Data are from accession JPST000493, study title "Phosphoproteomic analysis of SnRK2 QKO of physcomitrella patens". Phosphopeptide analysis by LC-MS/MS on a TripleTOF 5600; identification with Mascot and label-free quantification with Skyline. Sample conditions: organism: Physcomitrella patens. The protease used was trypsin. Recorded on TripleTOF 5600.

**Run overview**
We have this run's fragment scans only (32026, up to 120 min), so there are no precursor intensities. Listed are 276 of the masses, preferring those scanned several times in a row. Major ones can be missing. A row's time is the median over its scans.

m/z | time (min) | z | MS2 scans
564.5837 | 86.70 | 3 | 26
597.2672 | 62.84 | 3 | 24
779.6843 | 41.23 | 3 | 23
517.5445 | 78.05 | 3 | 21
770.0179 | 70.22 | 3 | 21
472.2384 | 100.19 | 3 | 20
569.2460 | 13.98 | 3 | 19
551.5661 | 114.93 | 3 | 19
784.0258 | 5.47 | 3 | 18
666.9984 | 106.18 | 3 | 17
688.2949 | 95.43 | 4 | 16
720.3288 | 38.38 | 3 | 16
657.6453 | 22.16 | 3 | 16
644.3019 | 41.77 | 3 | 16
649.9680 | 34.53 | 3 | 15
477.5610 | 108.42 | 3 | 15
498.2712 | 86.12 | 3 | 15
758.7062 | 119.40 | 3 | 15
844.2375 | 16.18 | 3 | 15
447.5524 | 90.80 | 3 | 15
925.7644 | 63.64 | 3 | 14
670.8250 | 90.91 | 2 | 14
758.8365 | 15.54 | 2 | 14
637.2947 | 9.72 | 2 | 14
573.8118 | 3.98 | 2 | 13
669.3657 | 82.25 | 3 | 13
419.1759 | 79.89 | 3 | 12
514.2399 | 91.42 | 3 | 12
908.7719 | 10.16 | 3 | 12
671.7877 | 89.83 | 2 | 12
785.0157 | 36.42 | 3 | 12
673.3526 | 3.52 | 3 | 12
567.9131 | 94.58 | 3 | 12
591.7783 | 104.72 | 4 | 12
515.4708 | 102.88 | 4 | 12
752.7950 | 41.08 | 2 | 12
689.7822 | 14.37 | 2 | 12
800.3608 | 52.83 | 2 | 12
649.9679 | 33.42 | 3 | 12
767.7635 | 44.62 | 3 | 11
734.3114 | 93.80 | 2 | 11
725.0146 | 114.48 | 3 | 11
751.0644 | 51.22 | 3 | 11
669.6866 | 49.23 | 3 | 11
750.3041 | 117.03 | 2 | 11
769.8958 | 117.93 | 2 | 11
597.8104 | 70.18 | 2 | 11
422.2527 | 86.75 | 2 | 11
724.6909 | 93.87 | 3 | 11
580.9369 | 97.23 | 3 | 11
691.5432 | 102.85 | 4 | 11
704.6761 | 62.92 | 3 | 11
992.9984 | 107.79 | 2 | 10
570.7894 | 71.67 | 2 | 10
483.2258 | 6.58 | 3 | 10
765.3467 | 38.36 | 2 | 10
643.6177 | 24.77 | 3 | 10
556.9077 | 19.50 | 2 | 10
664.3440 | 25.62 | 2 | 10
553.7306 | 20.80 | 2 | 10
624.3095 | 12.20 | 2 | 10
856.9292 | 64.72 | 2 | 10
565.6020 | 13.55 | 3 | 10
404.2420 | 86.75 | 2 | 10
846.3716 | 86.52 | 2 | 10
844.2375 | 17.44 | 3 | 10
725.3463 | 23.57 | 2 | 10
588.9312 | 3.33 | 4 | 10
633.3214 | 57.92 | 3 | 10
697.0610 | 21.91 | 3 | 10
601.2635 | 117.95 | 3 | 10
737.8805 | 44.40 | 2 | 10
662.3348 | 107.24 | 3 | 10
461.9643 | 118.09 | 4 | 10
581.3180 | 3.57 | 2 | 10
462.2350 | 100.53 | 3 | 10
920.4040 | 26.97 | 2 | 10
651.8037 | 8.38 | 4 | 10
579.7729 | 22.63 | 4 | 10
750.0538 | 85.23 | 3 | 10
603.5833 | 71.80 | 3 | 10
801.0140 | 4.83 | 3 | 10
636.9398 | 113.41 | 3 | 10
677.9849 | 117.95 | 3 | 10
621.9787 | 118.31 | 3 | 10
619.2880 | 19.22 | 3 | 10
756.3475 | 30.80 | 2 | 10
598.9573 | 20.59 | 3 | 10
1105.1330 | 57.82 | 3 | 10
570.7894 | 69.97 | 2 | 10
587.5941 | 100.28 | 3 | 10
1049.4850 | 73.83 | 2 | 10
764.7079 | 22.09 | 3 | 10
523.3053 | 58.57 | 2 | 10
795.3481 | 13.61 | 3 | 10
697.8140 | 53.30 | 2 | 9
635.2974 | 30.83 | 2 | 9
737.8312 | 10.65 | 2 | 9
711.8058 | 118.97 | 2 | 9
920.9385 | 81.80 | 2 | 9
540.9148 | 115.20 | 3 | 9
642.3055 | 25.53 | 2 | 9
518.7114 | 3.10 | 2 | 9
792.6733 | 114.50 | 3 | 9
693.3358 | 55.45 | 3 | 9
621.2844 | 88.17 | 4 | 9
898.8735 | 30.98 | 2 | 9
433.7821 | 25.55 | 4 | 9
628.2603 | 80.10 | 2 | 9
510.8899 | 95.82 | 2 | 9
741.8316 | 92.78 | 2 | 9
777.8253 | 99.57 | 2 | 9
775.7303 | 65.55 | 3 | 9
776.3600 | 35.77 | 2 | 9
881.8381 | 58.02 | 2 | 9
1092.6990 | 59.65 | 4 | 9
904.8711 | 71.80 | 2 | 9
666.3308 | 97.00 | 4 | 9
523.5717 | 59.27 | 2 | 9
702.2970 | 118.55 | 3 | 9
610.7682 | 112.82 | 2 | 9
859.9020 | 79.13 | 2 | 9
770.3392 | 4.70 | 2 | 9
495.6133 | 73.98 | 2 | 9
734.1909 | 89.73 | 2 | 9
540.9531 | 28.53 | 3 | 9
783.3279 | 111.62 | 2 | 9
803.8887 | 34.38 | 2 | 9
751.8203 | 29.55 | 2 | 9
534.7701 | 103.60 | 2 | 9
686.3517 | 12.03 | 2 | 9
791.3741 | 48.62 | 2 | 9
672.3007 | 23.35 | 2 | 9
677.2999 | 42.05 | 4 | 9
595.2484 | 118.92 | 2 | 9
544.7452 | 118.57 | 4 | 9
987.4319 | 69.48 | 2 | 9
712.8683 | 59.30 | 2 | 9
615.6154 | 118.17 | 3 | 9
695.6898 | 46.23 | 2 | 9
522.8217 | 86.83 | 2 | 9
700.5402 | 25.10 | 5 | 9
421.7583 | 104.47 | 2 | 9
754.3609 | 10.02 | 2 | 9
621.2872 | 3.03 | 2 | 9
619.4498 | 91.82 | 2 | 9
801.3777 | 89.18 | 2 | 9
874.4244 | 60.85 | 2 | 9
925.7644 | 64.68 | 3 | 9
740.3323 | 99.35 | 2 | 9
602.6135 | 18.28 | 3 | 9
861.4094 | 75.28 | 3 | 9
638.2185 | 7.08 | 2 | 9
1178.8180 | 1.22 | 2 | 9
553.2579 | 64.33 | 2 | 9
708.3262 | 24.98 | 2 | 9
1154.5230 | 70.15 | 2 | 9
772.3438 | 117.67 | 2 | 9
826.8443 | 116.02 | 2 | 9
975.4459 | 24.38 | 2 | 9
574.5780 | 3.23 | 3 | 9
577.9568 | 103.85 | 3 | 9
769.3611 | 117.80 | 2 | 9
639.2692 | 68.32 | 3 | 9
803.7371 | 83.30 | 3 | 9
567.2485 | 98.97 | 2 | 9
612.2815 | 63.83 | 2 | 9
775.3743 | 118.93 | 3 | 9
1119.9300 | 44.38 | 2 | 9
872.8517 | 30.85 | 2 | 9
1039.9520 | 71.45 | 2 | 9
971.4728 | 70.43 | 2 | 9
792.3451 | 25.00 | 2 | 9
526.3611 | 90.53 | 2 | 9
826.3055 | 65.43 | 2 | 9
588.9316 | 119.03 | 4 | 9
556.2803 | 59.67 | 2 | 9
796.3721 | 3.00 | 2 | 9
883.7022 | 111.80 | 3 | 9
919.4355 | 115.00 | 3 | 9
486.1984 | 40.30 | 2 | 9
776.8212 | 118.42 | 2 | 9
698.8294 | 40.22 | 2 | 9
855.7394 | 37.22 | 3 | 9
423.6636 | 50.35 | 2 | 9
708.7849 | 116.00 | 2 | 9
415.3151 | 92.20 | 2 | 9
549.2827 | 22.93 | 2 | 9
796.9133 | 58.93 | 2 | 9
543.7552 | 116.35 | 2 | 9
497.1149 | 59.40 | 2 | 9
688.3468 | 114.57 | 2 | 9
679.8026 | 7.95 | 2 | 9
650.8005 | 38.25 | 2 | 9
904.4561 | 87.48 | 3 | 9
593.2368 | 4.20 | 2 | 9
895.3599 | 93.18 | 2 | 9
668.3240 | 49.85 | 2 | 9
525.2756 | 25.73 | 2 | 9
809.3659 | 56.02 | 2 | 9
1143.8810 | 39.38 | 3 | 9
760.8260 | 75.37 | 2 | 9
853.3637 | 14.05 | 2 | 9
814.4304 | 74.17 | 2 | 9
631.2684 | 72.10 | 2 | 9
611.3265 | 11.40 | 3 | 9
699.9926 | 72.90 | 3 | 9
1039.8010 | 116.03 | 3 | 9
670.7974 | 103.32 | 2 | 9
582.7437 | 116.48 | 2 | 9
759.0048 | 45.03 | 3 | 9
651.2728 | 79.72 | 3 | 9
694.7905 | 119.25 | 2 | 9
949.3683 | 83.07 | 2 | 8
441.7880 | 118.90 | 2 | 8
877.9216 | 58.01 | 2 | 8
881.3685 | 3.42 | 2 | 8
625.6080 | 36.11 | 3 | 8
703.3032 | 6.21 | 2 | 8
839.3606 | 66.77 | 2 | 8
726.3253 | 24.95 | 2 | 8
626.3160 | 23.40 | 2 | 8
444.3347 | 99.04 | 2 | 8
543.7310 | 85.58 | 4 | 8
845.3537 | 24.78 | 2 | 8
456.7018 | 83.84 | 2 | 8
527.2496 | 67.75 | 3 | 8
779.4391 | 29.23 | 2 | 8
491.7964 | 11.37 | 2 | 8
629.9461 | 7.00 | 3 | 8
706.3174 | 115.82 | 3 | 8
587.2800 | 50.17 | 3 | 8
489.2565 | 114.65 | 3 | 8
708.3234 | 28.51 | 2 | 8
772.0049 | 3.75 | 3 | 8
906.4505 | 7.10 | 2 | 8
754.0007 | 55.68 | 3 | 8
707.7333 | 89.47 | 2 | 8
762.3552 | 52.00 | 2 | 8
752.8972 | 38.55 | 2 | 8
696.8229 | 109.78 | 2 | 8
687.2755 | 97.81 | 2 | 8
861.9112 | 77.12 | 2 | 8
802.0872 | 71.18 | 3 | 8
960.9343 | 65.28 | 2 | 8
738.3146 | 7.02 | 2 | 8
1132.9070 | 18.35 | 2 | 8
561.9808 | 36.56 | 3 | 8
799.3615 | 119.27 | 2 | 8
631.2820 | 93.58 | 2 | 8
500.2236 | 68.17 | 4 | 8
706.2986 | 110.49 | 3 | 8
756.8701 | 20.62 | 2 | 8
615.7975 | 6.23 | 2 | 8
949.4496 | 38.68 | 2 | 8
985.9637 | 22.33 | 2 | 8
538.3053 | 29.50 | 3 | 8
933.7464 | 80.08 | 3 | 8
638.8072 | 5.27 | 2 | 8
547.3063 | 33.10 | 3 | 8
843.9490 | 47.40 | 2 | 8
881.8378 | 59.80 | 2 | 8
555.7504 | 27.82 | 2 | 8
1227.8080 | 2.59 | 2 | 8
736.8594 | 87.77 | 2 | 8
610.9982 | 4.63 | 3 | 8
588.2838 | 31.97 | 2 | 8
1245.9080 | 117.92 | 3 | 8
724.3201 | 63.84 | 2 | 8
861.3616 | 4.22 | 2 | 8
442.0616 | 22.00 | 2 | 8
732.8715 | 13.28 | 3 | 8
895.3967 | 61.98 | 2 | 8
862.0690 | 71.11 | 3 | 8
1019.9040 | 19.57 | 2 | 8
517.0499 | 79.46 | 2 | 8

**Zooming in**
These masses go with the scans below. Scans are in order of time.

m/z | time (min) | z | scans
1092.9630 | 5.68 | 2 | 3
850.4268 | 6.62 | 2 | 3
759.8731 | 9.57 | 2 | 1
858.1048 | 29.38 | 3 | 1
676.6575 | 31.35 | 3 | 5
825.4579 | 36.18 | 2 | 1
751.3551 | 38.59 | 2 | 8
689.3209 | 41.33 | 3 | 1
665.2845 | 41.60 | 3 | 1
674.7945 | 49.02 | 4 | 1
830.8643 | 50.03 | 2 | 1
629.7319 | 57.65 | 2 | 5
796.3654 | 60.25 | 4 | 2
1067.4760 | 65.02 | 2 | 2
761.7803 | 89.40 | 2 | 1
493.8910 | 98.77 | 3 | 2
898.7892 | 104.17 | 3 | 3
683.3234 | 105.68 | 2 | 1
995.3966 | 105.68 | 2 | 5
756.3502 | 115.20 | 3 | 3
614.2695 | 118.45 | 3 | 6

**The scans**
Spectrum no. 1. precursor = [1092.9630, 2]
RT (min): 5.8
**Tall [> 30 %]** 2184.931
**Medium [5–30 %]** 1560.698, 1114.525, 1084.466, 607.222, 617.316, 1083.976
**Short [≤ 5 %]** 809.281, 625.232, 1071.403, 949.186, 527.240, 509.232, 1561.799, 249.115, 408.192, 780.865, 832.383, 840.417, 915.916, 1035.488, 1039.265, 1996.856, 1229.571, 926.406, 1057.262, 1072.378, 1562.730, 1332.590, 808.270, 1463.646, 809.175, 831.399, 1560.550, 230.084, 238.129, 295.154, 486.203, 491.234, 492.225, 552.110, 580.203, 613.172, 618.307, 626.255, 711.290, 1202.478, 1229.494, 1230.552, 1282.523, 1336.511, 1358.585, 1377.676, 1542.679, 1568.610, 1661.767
Fragment matches:
832.38,y10
509.23,y12²⁺
1114.53,y13
1229.57,y14
1463.65,y16
1560.70,y17
780.87,y17²⁺
1661.77,y18
1996.86,y21
625.23,b6
1071.40,b10
1282.52,b12
1568.61,b16
1358.59,y15-H2O
1542.68,y17-H2O
527.24,b6-H3PO4
607.22,b6-H2O
1336.51,b13-NH3
1083.98,precursor-H2O²⁺
1084.47,precursor-NH3²⁺
2184.93,precursor
Rank 1: TSS[+79.9663]PATPSFDPNAGGTPGSGSGR - favoured, 65%; alternatively TS[+79.9663]SPATPSFDPNAGGTPGSGSGR - outside chance, 10%; alternatively T[+79.9663]SSPATPSFDPNAGGTPGSGSGR - outside chance, 10%
The doubt is over which residue is modified.

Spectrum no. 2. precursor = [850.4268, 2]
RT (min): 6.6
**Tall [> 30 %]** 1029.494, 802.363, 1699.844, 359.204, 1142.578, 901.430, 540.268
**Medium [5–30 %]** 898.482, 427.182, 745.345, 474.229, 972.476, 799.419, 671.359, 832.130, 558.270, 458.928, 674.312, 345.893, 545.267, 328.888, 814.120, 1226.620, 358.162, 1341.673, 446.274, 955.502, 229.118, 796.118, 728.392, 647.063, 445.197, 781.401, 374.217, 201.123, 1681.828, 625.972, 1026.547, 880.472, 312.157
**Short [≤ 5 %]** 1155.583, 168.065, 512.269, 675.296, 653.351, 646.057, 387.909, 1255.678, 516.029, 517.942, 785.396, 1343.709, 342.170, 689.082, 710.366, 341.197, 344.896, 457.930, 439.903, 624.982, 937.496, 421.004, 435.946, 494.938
Fragment matches:
359.20,y3
474.23,y4
545.27,y5
674.31,y6
745.35,y7
802.36,y8
901.43,y9
972.48,y10
1029.49,y11
1142.58,y12
1255.68,y13
229.12,b2
358.16,b3
445.20,b4
558.27,b5
671.36,b6
728.39,b7
799.42,b8
898.48,b9
955.50,b10
1026.55,b11
1155.58,b12
1226.62,b13
1341.67,b14
341.20,y3-H2O
427.18,b4-H2O
540.27,b5-H2O
653.35,b6-H2O
710.37,b7-H2O
781.40,b8-H2O
880.47,b9-H2O
937.50,b10-H2O
201.12,a2
1699.84,precursor
Rank 1: DIESILGAVGAEADPSR - secure, 99%

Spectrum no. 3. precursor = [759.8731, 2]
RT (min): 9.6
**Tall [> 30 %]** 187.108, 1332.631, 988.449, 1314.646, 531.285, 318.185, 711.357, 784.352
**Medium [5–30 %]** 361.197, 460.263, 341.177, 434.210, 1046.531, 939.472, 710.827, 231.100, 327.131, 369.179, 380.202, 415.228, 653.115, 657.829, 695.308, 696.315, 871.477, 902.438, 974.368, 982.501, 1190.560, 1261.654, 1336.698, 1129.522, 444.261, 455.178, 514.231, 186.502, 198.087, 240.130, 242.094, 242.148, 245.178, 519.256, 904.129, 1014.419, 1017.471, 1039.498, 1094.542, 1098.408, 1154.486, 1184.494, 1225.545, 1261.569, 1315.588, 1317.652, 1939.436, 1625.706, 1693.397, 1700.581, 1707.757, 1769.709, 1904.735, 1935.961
Fragment matches:
187.11,y2
988.45,y11
318.19,b3
460.26,b5
531.29,b6
871.48,b10
1332.63,b15
982.50,b11-H2O
1314.65,b15-H2O
242.15,internal AVA
Rank 1: FAVAAAPAATESSSAPA - favoured, 65%; alternatively none of these - outside chance, 35%

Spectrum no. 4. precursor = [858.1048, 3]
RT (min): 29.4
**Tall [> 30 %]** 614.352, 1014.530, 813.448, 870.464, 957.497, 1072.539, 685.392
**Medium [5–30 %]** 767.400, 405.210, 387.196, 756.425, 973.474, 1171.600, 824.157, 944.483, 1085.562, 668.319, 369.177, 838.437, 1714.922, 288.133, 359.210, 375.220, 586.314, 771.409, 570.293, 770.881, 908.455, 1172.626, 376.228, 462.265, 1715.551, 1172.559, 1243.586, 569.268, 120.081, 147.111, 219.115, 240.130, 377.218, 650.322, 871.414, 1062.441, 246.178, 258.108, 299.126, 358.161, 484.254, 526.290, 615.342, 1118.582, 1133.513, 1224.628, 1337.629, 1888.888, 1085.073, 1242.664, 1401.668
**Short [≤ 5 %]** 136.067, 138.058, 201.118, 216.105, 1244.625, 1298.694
Fragment matches:
147.11,y1
246.18,y2
375.22,y3
614.35,y6
685.39,y7
756.43,y8
813.45,y9
870.46,y10
957.50,y11
1014.53,y12
1085.56,y13
219.12,b2
405.21,b4
973.47,b12
1072.54,b13
1171.60,b14
1242.66,b15
288.13,b3-H2O
387.20,b4-H2O
484.25,b5-H2O
1224.63,b15-H2O
377.22,a4
369.18,internal PAAE
120.08,immonium F
Rank 1: FASVPSGGGGGVVVASASAGSGGAAPAAEVK - secure, 99%

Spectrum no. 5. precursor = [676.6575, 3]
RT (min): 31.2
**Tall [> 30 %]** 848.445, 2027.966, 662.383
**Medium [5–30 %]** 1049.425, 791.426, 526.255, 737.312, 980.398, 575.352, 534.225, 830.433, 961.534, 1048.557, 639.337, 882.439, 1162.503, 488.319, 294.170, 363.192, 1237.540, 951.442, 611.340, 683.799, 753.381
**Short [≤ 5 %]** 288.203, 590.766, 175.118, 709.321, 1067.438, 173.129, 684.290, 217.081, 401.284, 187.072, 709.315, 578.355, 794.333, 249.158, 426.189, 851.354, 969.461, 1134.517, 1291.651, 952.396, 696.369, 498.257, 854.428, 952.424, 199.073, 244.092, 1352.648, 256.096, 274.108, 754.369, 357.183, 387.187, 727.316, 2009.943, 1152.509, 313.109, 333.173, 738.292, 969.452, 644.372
Fragment matches:
175.12,y1
288.20,y2
401.28,y3
488.32,y4
575.35,y5
662.38,y6
791.43,y7
848.45,y8
961.53,y9
1048.56,y10
1291.65,y13
294.17,b2
737.31,b5
794.33,b6
851.35,b7
426.19,b7²⁺
980.40,b8
1067.44,b9
534.23,b9²⁺
590.77,b10²⁺
1237.54,b11
683.80,b12²⁺
727.32,b13²⁺
644.37,y6-H2O
830.43,y8-H2O
363.19,b3-H3PO4
526.26,b4-H3PO4
639.34,b5-H3PO4
696.37,b6-H3PO4
753.38,b7-H3PO4
882.44,b8-H3PO4
969.45,b9-H3PO4
1049.43,b9-H2O
1162.50,b10-H2O
709.32,a5
2027.97,precursor
187.07,internal GE
199.07,internal ES-H2O
217.08,internal ES
244.09,internal GGE
387.19,internal GESL
Rank 1: RHS[+79.9663]YIGGESLGESSSLLR - secure, 99%

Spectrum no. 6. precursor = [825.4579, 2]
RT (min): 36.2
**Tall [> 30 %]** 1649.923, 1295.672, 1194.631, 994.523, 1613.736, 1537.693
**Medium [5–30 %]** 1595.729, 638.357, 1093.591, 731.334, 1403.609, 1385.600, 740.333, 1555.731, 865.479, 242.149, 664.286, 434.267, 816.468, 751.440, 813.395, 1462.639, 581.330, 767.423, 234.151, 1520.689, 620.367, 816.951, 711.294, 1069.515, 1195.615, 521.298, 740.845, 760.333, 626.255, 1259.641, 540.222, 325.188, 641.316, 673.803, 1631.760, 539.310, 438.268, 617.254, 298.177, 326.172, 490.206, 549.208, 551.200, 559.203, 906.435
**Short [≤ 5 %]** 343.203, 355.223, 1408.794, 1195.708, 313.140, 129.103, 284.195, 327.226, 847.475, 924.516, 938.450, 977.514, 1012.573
Fragment matches:
434.27,y4
581.33,y5
638.36,y6
751.44,y7
865.48,y8
994.52,y9
1093.59,y10
1194.63,y11
1295.67,y12
1408.79,y13
242.15,b3
1012.57,b10
129.10,y1-H2O
847.48,y8-H2O
438.27,b5-H2O
539.31,b6-H2O
767.42,b8-H2O
816.47,precursor-H2O²⁺
816.95,precursor-NH3²⁺
1649.92,precursor
284.20,internal GLL
Rank 1: AGLLTTVENLGFSLSK - secure, 99%

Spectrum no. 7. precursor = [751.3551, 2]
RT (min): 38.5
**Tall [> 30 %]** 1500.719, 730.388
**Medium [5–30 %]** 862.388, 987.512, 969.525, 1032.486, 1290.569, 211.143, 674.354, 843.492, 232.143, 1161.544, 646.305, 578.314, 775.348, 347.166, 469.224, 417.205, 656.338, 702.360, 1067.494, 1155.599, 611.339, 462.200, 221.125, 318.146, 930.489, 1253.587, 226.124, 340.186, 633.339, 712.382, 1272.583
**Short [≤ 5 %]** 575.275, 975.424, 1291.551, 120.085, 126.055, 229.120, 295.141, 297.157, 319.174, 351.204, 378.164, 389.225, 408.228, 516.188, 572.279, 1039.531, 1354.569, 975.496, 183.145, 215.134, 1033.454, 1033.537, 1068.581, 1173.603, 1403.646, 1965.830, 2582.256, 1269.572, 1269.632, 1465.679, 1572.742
Fragment matches:
232.14,y2
319.17,y3
633.34,y7
730.39,y8
1067.49,y11
1253.59,y13
712.38,y8-H2O
969.53,y11-H3PO4
1068.58,y12-H3PO4
575.28,y12-NH3²⁺
1155.60,y13-H3PO4
578.31,y13-H3PO4²⁺
318.15,b3-H2O
674.35,b7-H3PO4
221.13,a2
702.36,precursor-H3PO4²⁺
Rank 1: FTSVGS[+79.9663]LPSGGLSGR - favoured, 70%; alternatively FTS[+79.9663]VGSLPSGGLSGR - outside chance, 25%
The doubt is over which residue is modified.

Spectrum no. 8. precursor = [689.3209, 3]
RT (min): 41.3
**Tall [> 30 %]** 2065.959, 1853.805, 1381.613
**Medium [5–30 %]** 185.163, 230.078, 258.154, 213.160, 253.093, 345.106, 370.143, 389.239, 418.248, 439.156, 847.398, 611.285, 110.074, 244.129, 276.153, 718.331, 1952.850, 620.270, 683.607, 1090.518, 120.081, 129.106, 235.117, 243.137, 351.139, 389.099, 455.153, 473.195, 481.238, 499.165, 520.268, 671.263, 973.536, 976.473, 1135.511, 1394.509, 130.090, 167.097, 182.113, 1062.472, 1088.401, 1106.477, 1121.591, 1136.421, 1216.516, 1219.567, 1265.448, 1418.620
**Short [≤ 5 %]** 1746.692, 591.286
Fragment matches:
276.15,y2
389.24,y3
847.40,y7
1381.61,y11
1853.81,y15
1952.85,y16
213.16,b2
481.24,b8²⁺
1090.52,b9
1219.57,b10
1216.52,y10-H2O
185.16,a2
2065.96,precursor
345.11,internal NDD
120.08,immonium F
Rank 1: LVNDDKFEEEEEEALEK - secure, 99%

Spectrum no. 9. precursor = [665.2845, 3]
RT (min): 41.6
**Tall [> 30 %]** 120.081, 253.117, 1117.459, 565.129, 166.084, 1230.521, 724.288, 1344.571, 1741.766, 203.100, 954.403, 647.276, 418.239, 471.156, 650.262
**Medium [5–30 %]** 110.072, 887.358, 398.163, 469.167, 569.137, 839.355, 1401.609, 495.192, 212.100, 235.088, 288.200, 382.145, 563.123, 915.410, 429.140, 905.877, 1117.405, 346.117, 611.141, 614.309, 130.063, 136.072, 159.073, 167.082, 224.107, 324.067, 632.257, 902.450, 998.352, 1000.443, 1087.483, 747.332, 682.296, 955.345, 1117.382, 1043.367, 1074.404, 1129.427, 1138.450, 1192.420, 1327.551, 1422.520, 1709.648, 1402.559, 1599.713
Fragment matches:
166.08,y1
253.12,y2
839.36,b7
1117.46,b9
1230.52,b10
1344.57,b11
1401.61,b12
632.26,y6-H2O
1138.45,y10-NH3
1327.55,b11-NH3
905.88,b16-H2O²⁺
203.10,a2
110.07,immonium H
120.08,immonium F
Rank 1: TEDINHEDYLNGPNESF - probable, 90%

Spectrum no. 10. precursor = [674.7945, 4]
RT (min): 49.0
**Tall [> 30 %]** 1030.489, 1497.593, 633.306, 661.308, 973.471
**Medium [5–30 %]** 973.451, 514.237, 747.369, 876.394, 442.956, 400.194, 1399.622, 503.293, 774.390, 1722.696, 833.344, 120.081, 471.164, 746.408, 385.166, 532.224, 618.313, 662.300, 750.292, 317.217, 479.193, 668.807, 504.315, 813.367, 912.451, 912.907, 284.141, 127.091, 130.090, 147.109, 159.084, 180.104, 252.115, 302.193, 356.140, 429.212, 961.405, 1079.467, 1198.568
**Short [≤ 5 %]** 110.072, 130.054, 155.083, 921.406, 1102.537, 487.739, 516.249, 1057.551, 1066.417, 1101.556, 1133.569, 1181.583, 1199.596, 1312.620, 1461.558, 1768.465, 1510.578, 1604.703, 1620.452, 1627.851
Fragment matches:
317.22,y3
503.29,y4
618.31,y5
747.37,y6
876.39,y7
973.47,y8
1030.49,y9
1198.57,y11
1312.62,y12
961.41,y17²⁺
400.19,b4
514.24,b6
661.31,b7
774.39,b8
1497.59,b14
532.22,b15³⁺
833.34,b16²⁺
1722.70,b17
1399.62,b14-H3PO4
633.31,a7
155.08,internal GP
110.07,immonium H
120.08,immonium F
Rank 1: RGADGGFIM[+15.9949]S[+79.9663]ASHNPAGPEEDWGIK isolated at M+1 - uncertain, 50%; alternatively RGADGGFIM[+15.9949]SAS[+79.9663]HNPAGPEEDWGIK isolated at M+1 - uncertain, 40%
The doubt is over which residue is modified.

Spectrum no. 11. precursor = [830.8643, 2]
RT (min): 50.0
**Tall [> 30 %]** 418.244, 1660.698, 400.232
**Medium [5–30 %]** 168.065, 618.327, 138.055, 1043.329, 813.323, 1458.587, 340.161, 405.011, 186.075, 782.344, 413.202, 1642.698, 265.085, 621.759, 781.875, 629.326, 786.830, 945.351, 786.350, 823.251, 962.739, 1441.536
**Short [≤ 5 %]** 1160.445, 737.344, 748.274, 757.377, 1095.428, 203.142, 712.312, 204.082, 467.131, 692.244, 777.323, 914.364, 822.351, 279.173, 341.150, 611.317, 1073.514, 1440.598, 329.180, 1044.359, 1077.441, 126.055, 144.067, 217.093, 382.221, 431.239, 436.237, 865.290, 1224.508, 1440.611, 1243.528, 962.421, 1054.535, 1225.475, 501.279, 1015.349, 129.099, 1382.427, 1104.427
Fragment matches:
203.14,y2
737.34,y7
1160.45,y10
329.18,b3
629.33,b6
757.38,b7
1095.43,b10
1458.59,b13
413.20,b4-NH3
611.32,b6-H2O
1077.44,b10-H2O
1224.51,b11-H2O
1225.48,b11-NH3
1440.60,b13-H2O
1441.54,b13-NH3
781.88,precursor-H3PO4²⁺
822.35,precursor-NH3²⁺
Rank 1: QSLTAQQS[+79.9663]GNFSELA - secure, 99%

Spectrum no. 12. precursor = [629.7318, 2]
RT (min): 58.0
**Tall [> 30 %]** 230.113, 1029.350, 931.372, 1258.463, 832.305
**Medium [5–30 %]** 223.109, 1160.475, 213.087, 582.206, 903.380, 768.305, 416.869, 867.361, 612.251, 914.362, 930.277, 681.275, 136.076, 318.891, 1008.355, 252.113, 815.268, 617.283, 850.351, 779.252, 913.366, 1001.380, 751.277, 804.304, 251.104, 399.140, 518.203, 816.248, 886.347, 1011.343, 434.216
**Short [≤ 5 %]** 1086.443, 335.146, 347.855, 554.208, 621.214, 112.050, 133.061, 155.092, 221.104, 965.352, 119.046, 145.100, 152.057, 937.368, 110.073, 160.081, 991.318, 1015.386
Fragment matches:
133.06,y1
230.11,y2
1008.36,y8
251.10,b2
816.25,b6
930.28,b7
1029.35,b8
213.09,y2-NH3
991.32,y8-NH3
832.31,b7-H3PO4
931.37,b8-H3PO4
965.35,b8-CH4SO
1011.34,b8-H2O
223.11,a2
621.21,precursor-NH3²⁺
110.07,immonium H
136.08,immonium Y
Rank 1: SYS[+79.9663]NM[+15.9949]HNVPN - probable, 95%

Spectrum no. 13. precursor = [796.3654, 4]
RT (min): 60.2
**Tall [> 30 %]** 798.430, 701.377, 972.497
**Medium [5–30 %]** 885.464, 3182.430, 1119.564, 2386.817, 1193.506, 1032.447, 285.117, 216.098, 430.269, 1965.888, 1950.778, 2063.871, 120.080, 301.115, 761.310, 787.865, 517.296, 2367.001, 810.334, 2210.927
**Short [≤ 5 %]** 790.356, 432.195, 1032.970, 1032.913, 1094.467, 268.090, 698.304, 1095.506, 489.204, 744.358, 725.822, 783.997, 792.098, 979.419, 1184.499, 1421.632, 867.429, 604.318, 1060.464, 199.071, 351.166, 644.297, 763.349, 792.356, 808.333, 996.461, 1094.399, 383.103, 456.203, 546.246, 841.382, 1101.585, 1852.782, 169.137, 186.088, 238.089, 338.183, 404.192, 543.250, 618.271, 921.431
Fragment matches:
430.27,y4
517.30,y5
604.32,y6
701.38,y7
798.43,y8
885.46,y9
972.50,y10
1119.56,y11
216.10,b2
383.10,b3
1950.78,b20
2063.87,b21
1032.45,b21²⁺
2210.93,b22
199.07,b2-NH3
285.12,b3-H3PO4
432.20,b4-H3PO4
489.20,b5-H3PO4
1852.78,b20-H3PO4
1965.89,b21-H3PO4
2367.00,b24-H2O
1184.50,b24-NH3²⁺
792.10,precursor-NH3⁴⁺
3182.43,precursor
186.09,internal GGA
338.18,internal TVH
120.08,immonium F
Rank 1: SQS[+79.9663]FGGGGGGATVHSHAFNNLFSSPPSSPVSK - favoured, 70%; alternatively SQSFGGGGGGATVHS[+79.9663]HAFNNLFSSPPSSPVSK - outside chance, 15%; alternatively none of these - outside chance, 15%
The doubt is over which residue is modified.

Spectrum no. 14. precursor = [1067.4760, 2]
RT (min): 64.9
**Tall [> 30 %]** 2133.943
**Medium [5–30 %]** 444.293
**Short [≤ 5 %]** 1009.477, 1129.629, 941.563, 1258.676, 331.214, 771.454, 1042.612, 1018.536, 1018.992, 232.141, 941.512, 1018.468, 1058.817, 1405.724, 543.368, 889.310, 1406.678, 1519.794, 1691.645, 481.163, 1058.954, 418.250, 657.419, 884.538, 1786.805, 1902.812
Fragment matches:
232.14,y2
331.21,y3
444.29,y4
543.37,y5
657.42,y6
771.45,y7
884.54,y8
941.56,y9
1042.61,y10
1129.63,y11
1258.68,y12
1405.72,y13
1519.79,y15
1902.81,b19
1018.47,precursor-H3PO4²⁺
1058.95,precursor-NH3²⁺
2133.94,precursor
Rank 1: GESS[+79.9663]SSGGFESTGLNNVIVGR - outside chance, 25%; alternatively GESSS[+79.9663]SGGFESTGLNNVIVGR - outside chance, 25%; alternatively GESSSS[+79.9663]GGFESTGLNNVIVGR - outside chance, 25%; alternatively GES[+79.9663]SSSGGFESTGLNNVIVGR - outside chance, 20%
The doubt is over which residue is modified.

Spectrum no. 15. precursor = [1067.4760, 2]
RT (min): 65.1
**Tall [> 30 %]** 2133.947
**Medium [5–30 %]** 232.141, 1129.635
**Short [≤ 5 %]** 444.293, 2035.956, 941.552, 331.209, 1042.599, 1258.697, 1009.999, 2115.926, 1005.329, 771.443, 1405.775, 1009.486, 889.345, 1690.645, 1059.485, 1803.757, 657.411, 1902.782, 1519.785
Fragment matches:
232.14,y2
331.21,y3
444.29,y4
657.41,y6
771.44,y7
941.55,y9
1042.60,y10
1129.64,y11
1258.70,y12
1519.79,y15
1005.33,b10
1690.65,b17
1803.76,b18
1902.78,b19
2133.95,precursor
Rank 1: GESS[+79.9663]SSGGFESTGLNNVIVGR - outside chance, 25%; alternatively GESSS[+79.9663]SGGFESTGLNNVIVGR - outside chance, 25%; alternatively GESSSS[+79.9663]GGFESTGLNNVIVGR - outside chance, 25%; alternatively GES[+79.9663]SSSGGFESTGLNNVIVGR - outside chance, 20%
The doubt is over which residue is modified.

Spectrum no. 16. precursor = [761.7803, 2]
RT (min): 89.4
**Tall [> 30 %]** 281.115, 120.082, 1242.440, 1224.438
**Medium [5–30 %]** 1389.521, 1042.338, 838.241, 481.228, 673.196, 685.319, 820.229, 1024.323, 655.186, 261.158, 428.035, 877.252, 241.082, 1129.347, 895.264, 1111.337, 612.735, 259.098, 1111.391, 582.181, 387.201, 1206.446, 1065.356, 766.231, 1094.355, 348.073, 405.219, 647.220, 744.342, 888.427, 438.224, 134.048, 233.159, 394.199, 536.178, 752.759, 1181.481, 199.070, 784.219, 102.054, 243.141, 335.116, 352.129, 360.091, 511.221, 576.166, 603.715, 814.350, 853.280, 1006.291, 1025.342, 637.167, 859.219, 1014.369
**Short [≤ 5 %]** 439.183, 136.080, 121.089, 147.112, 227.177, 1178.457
Fragment matches:
281.12,y2
394.20,y3
481.23,y4
685.32,y6
838.24,b7
895.26,b8
1042.34,b9
1129.35,b10
1242.44,b11
1389.52,b12
814.35,y7-H2O
241.08,b2-H2O
673.20,b6-H2O
820.23,b7-H2O
877.25,b8-H2O
1024.32,b9-H2O
1111.34,b10-H2O
1178.46,b11-CH4SO
1224.44,b11-H2O
102.05,a1
261.16,internal LF
120.08,immonium F
Rank 1: EESDDDM[+15.9949]GFSLFD - secure, 99%

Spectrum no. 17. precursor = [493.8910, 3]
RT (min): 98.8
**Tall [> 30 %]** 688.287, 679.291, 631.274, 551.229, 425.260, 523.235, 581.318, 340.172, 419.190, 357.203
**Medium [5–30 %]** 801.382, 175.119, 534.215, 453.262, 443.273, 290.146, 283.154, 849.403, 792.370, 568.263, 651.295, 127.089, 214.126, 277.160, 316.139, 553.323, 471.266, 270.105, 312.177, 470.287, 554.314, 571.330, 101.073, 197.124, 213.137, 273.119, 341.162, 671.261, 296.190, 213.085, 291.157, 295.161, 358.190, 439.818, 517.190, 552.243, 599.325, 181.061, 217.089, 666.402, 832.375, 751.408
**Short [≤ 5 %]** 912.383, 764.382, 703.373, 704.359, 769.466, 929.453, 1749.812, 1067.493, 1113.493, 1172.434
Fragment matches:
175.12,y1
290.15,y2
419.19,y3
534.22,y4
631.27,y5
316.14,y5²⁺
688.29,y6
801.38,y7
214.13,b2
551.23,b5
679.29,b6
792.37,b7
849.40,b8
273.12,y2-NH3
517.19,y4-NH3
671.26,y6-NH3
283.15,b3-H3PO4
340.17,b4-H3PO4
453.26,b5-H3PO4
581.32,b6-H3PO4
291.16,b6-H3PO4²⁺
751.41,b8-H3PO4
832.38,b8-NH3
651.30,a6
764.38,a7
213.09,internal PD
Rank 1: RGS[+79.9663]GIQLGPDEDR - secure, 99%

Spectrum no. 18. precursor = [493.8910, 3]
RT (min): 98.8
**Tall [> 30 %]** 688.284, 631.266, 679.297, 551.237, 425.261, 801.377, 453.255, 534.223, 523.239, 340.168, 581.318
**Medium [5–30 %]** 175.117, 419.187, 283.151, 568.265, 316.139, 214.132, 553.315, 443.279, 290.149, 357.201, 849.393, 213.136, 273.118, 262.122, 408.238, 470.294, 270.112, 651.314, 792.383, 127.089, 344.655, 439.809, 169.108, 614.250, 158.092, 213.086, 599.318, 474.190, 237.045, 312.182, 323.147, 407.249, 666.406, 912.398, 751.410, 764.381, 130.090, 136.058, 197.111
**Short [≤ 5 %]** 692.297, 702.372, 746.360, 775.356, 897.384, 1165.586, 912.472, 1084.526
Same precursor as scan 17 and at about the same time. Shared peaks include that scan's y1, y2, y3, y4, y5, y5²⁺, y6 and y7.
Fragment matches:
175.12,y1
290.15,y2
419.19,y3
534.22,y4
631.27,y5
316.14,y5²⁺
688.28,y6
344.66,y6²⁺
801.38,y7
214.13,b2
551.24,b5
679.30,b6
792.38,b7
849.39,b8
158.09,y1-NH3
273.12,y2-NH3
614.25,y5-NH3
912.40,y8-NH3
283.15,b3-H3PO4
340.17,b4-H3PO4
453.26,b5-H3PO4
581.32,b6-H3PO4
775.36,b7-NH3
751.41,b8-H3PO4
523.24,a5
764.38,a7
213.09,internal PD
270.11,internal GPD
Rank 1: RGS[+79.9663]GIQLGPDEDR - secure, 99%

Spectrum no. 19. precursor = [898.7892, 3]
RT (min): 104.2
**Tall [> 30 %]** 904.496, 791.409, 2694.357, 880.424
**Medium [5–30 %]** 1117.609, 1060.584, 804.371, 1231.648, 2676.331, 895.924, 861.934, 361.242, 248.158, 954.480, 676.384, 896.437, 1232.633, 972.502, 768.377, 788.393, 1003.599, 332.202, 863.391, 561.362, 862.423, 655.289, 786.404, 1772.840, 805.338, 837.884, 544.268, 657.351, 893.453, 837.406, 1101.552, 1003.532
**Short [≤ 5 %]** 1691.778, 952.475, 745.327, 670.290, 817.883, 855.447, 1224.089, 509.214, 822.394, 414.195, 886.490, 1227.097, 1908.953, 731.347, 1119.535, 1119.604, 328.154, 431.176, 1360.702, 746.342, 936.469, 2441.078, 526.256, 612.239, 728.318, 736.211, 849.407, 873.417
Fragment matches:
248.16,y2
361.24,y3
561.36,y5
676.38,y6
791.41,y7
904.50,y8
1060.58,y10
1117.61,y11
1231.65,y12
1360.70,y13
788.39,y15²⁺
861.93,y16²⁺
1908.95,y18
1227.10,y24²⁺
414.20,b5
786.40,b9
873.42,b10
972.50,b11
1691.78,b18
886.49,y8-H2O
768.38,b9-H2O
954.48,b11-H2O
1101.55,b12-H2O
1772.84,b19-H2O
431.18,internal DDTV
Rank 1: GLAN[+0.9840]GTGTLSVFTNENGGVIDDTVITK - probable, 95%

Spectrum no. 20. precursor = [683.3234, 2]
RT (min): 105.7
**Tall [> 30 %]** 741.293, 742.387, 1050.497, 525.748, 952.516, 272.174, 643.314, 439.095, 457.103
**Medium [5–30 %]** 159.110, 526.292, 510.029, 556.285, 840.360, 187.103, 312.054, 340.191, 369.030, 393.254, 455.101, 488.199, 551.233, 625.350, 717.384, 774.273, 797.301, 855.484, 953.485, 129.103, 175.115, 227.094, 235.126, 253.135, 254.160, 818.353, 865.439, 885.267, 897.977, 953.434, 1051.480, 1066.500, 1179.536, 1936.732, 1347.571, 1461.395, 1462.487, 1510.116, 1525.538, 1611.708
Fragment matches:
272.17,y2
741.29,y7
840.36,y8
953.43,y9
1050.50,y10
525.75,y10²⁺
1179.54,y11
526.29,b5
625.35,b6
254.16,y2-H2O
556.29,y6-H3PO4
643.31,y7-H3PO4
742.39,y8-H3PO4
855.48,y9-H3PO4
952.52,y10-H3PO4
159.11,a2
Rank 1: SVEPLVSGSAS[+79.9663]PR - probable, 90%; alternatively SVEPLVSGS[+79.9663]ASPR - outside chance, 10%
The doubt is over which residue is modified.

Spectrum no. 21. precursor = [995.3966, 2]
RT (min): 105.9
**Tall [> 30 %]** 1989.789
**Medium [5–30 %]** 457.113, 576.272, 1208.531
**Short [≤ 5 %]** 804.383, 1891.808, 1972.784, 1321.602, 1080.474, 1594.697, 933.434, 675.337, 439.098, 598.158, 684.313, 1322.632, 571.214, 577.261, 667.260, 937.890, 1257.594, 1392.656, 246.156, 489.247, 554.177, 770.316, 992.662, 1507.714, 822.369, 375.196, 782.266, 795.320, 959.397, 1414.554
Fragment matches:
246.16,y2
375.20,y3
489.25,y4
576.27,y5
675.34,y6
804.38,y7
933.43,y8
1080.47,y9
1208.53,y10
1321.60,y11
1392.66,y12
1594.70,y14
598.16,b5
782.27,b7
571.21,b6-H3PO4
959.40,b9-H3PO4
1989.79,precursor
Rank 1: NNS[+79.9663]SDALQM[+15.9949]EEVSNEAR - probable, 90%; alternatively NNSS[+79.9663]DALQM[+15.9949]EEVSNEAR - outside chance, 10%
The doubt is over which residue is modified.

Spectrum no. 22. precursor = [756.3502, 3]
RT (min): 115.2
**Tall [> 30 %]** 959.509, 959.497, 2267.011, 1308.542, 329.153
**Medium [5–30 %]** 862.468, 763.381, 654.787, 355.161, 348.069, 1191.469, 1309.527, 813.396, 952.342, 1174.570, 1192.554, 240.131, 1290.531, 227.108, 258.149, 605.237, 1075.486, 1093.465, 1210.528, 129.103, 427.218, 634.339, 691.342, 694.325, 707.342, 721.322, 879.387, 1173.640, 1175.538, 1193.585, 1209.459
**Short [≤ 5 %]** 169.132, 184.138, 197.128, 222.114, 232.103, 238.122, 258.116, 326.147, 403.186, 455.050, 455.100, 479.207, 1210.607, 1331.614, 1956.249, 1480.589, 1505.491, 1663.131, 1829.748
Fragment matches:
634.34,y6
763.38,y7
862.47,y8
959.51,y9
258.15,b2
1209.46,b10
605.24,b10²⁺
1308.54,b11
129.10,y1-H2O
240.13,b2-H2O
1191.47,b10-H2O
1290.53,b11-H2O
355.16,internal PEQ
Rank 1: EKPEQESS[+79.9663]VDVPVEEGTTVK - uncertain, 50%; alternatively EKPEQES[+79.9663]SVDVPVEEGTTVK - outside chance, 35%
The doubt is over which residue is modified.

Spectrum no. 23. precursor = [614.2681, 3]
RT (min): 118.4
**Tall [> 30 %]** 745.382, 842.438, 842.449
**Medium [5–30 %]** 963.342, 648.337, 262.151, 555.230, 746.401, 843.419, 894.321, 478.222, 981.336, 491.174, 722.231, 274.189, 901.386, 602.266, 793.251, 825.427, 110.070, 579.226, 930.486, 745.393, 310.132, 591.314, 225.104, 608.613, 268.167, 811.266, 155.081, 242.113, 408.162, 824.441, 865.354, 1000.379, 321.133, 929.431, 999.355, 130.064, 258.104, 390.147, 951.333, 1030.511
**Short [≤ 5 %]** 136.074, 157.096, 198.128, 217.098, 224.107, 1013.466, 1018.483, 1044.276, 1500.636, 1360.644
Fragment matches:
262.15,y2
478.22,y4
591.31,y5
648.34,y6
745.38,y7
842.44,y8
1030.51,y10
811.27,b7
999.36,b9
824.44,y8-H2O
825.43,y8-NH3
321.13,b3-H3PO4
408.16,b4-H3PO4
555.23,b5-H3PO4
722.23,b6-H2O
793.25,b7-H2O
894.32,b8-H2O
901.39,b9-H3PO4
981.34,b9-H2O
491.17,b9-H2O²⁺
155.08,internal PG
268.17,internal PGL
110.07,immonium H
Rank 1: HS[+79.9663]NSFSATSPPGLSESR - uncertain, 60%; alternatively HSNS[+79.9663]FSATSPPGLSESR - outside chance, 35%
The doubt is over which residue is modified.

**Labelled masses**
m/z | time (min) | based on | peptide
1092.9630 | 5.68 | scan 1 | TSS[+79.9663]PATPSFDPNAGGTPGSGSGR (site uncertain)
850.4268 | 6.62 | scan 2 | DIESILGAVGAEADPSR
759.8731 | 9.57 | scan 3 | FAVAAAPAATESSSAPA (uncertain)
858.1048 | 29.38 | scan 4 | FASVPSGGGGGVVVASASAGSGGAAPAAEVK
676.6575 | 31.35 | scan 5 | RHS[+79.9663]YIGGESLGESSSLLR
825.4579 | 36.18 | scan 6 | AGLLTTVENLGFSLSK
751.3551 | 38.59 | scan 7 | FTSVGS[+79.9663]LPSGGLSGR (site uncertain)
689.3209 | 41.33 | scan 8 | LVNDDKFEEEEEEALEK
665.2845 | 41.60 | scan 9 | TEDINHEDYLNGPNESF
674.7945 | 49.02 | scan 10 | RGADGGFIM[+15.9949]S[+79.9663]ASHNPAGPEEDWGIK isolated at M+1 (site uncertain)
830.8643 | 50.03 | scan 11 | QSLTAQQS[+79.9663]GNFSELA
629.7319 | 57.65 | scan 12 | SYS[+79.9663]NM[+15.9949]HNVPN
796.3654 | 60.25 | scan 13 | SQS[+79.9663]FGGGGGGATVHSHAFNNLFSSPPSSPVSK (site uncertain)
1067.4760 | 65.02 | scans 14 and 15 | GESS[+79.9663]SSGGFESTGLNNVIVGR (site uncertain)
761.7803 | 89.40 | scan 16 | EESDDDM[+15.9949]GFSLFD
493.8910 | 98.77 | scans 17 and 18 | RGS[+79.9663]GIQLGPDEDR
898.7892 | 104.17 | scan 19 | GLAN[+0.9840]GTGTLSVFTNENGGVIDDTVITK
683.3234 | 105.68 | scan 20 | SVEPLVSGSAS[+79.9663]PR (site uncertain)
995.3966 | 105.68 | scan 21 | NNS[+79.9663]SDALQM[+15.9949]EEVSNEAR (site uncertain)
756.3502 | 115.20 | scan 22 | EKPEQESS[+79.9663]VDVPVEEGTTVK (site uncertain)
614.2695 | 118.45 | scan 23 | HS[+79.9663]NSFSATSPPGLSESR (site uncertain)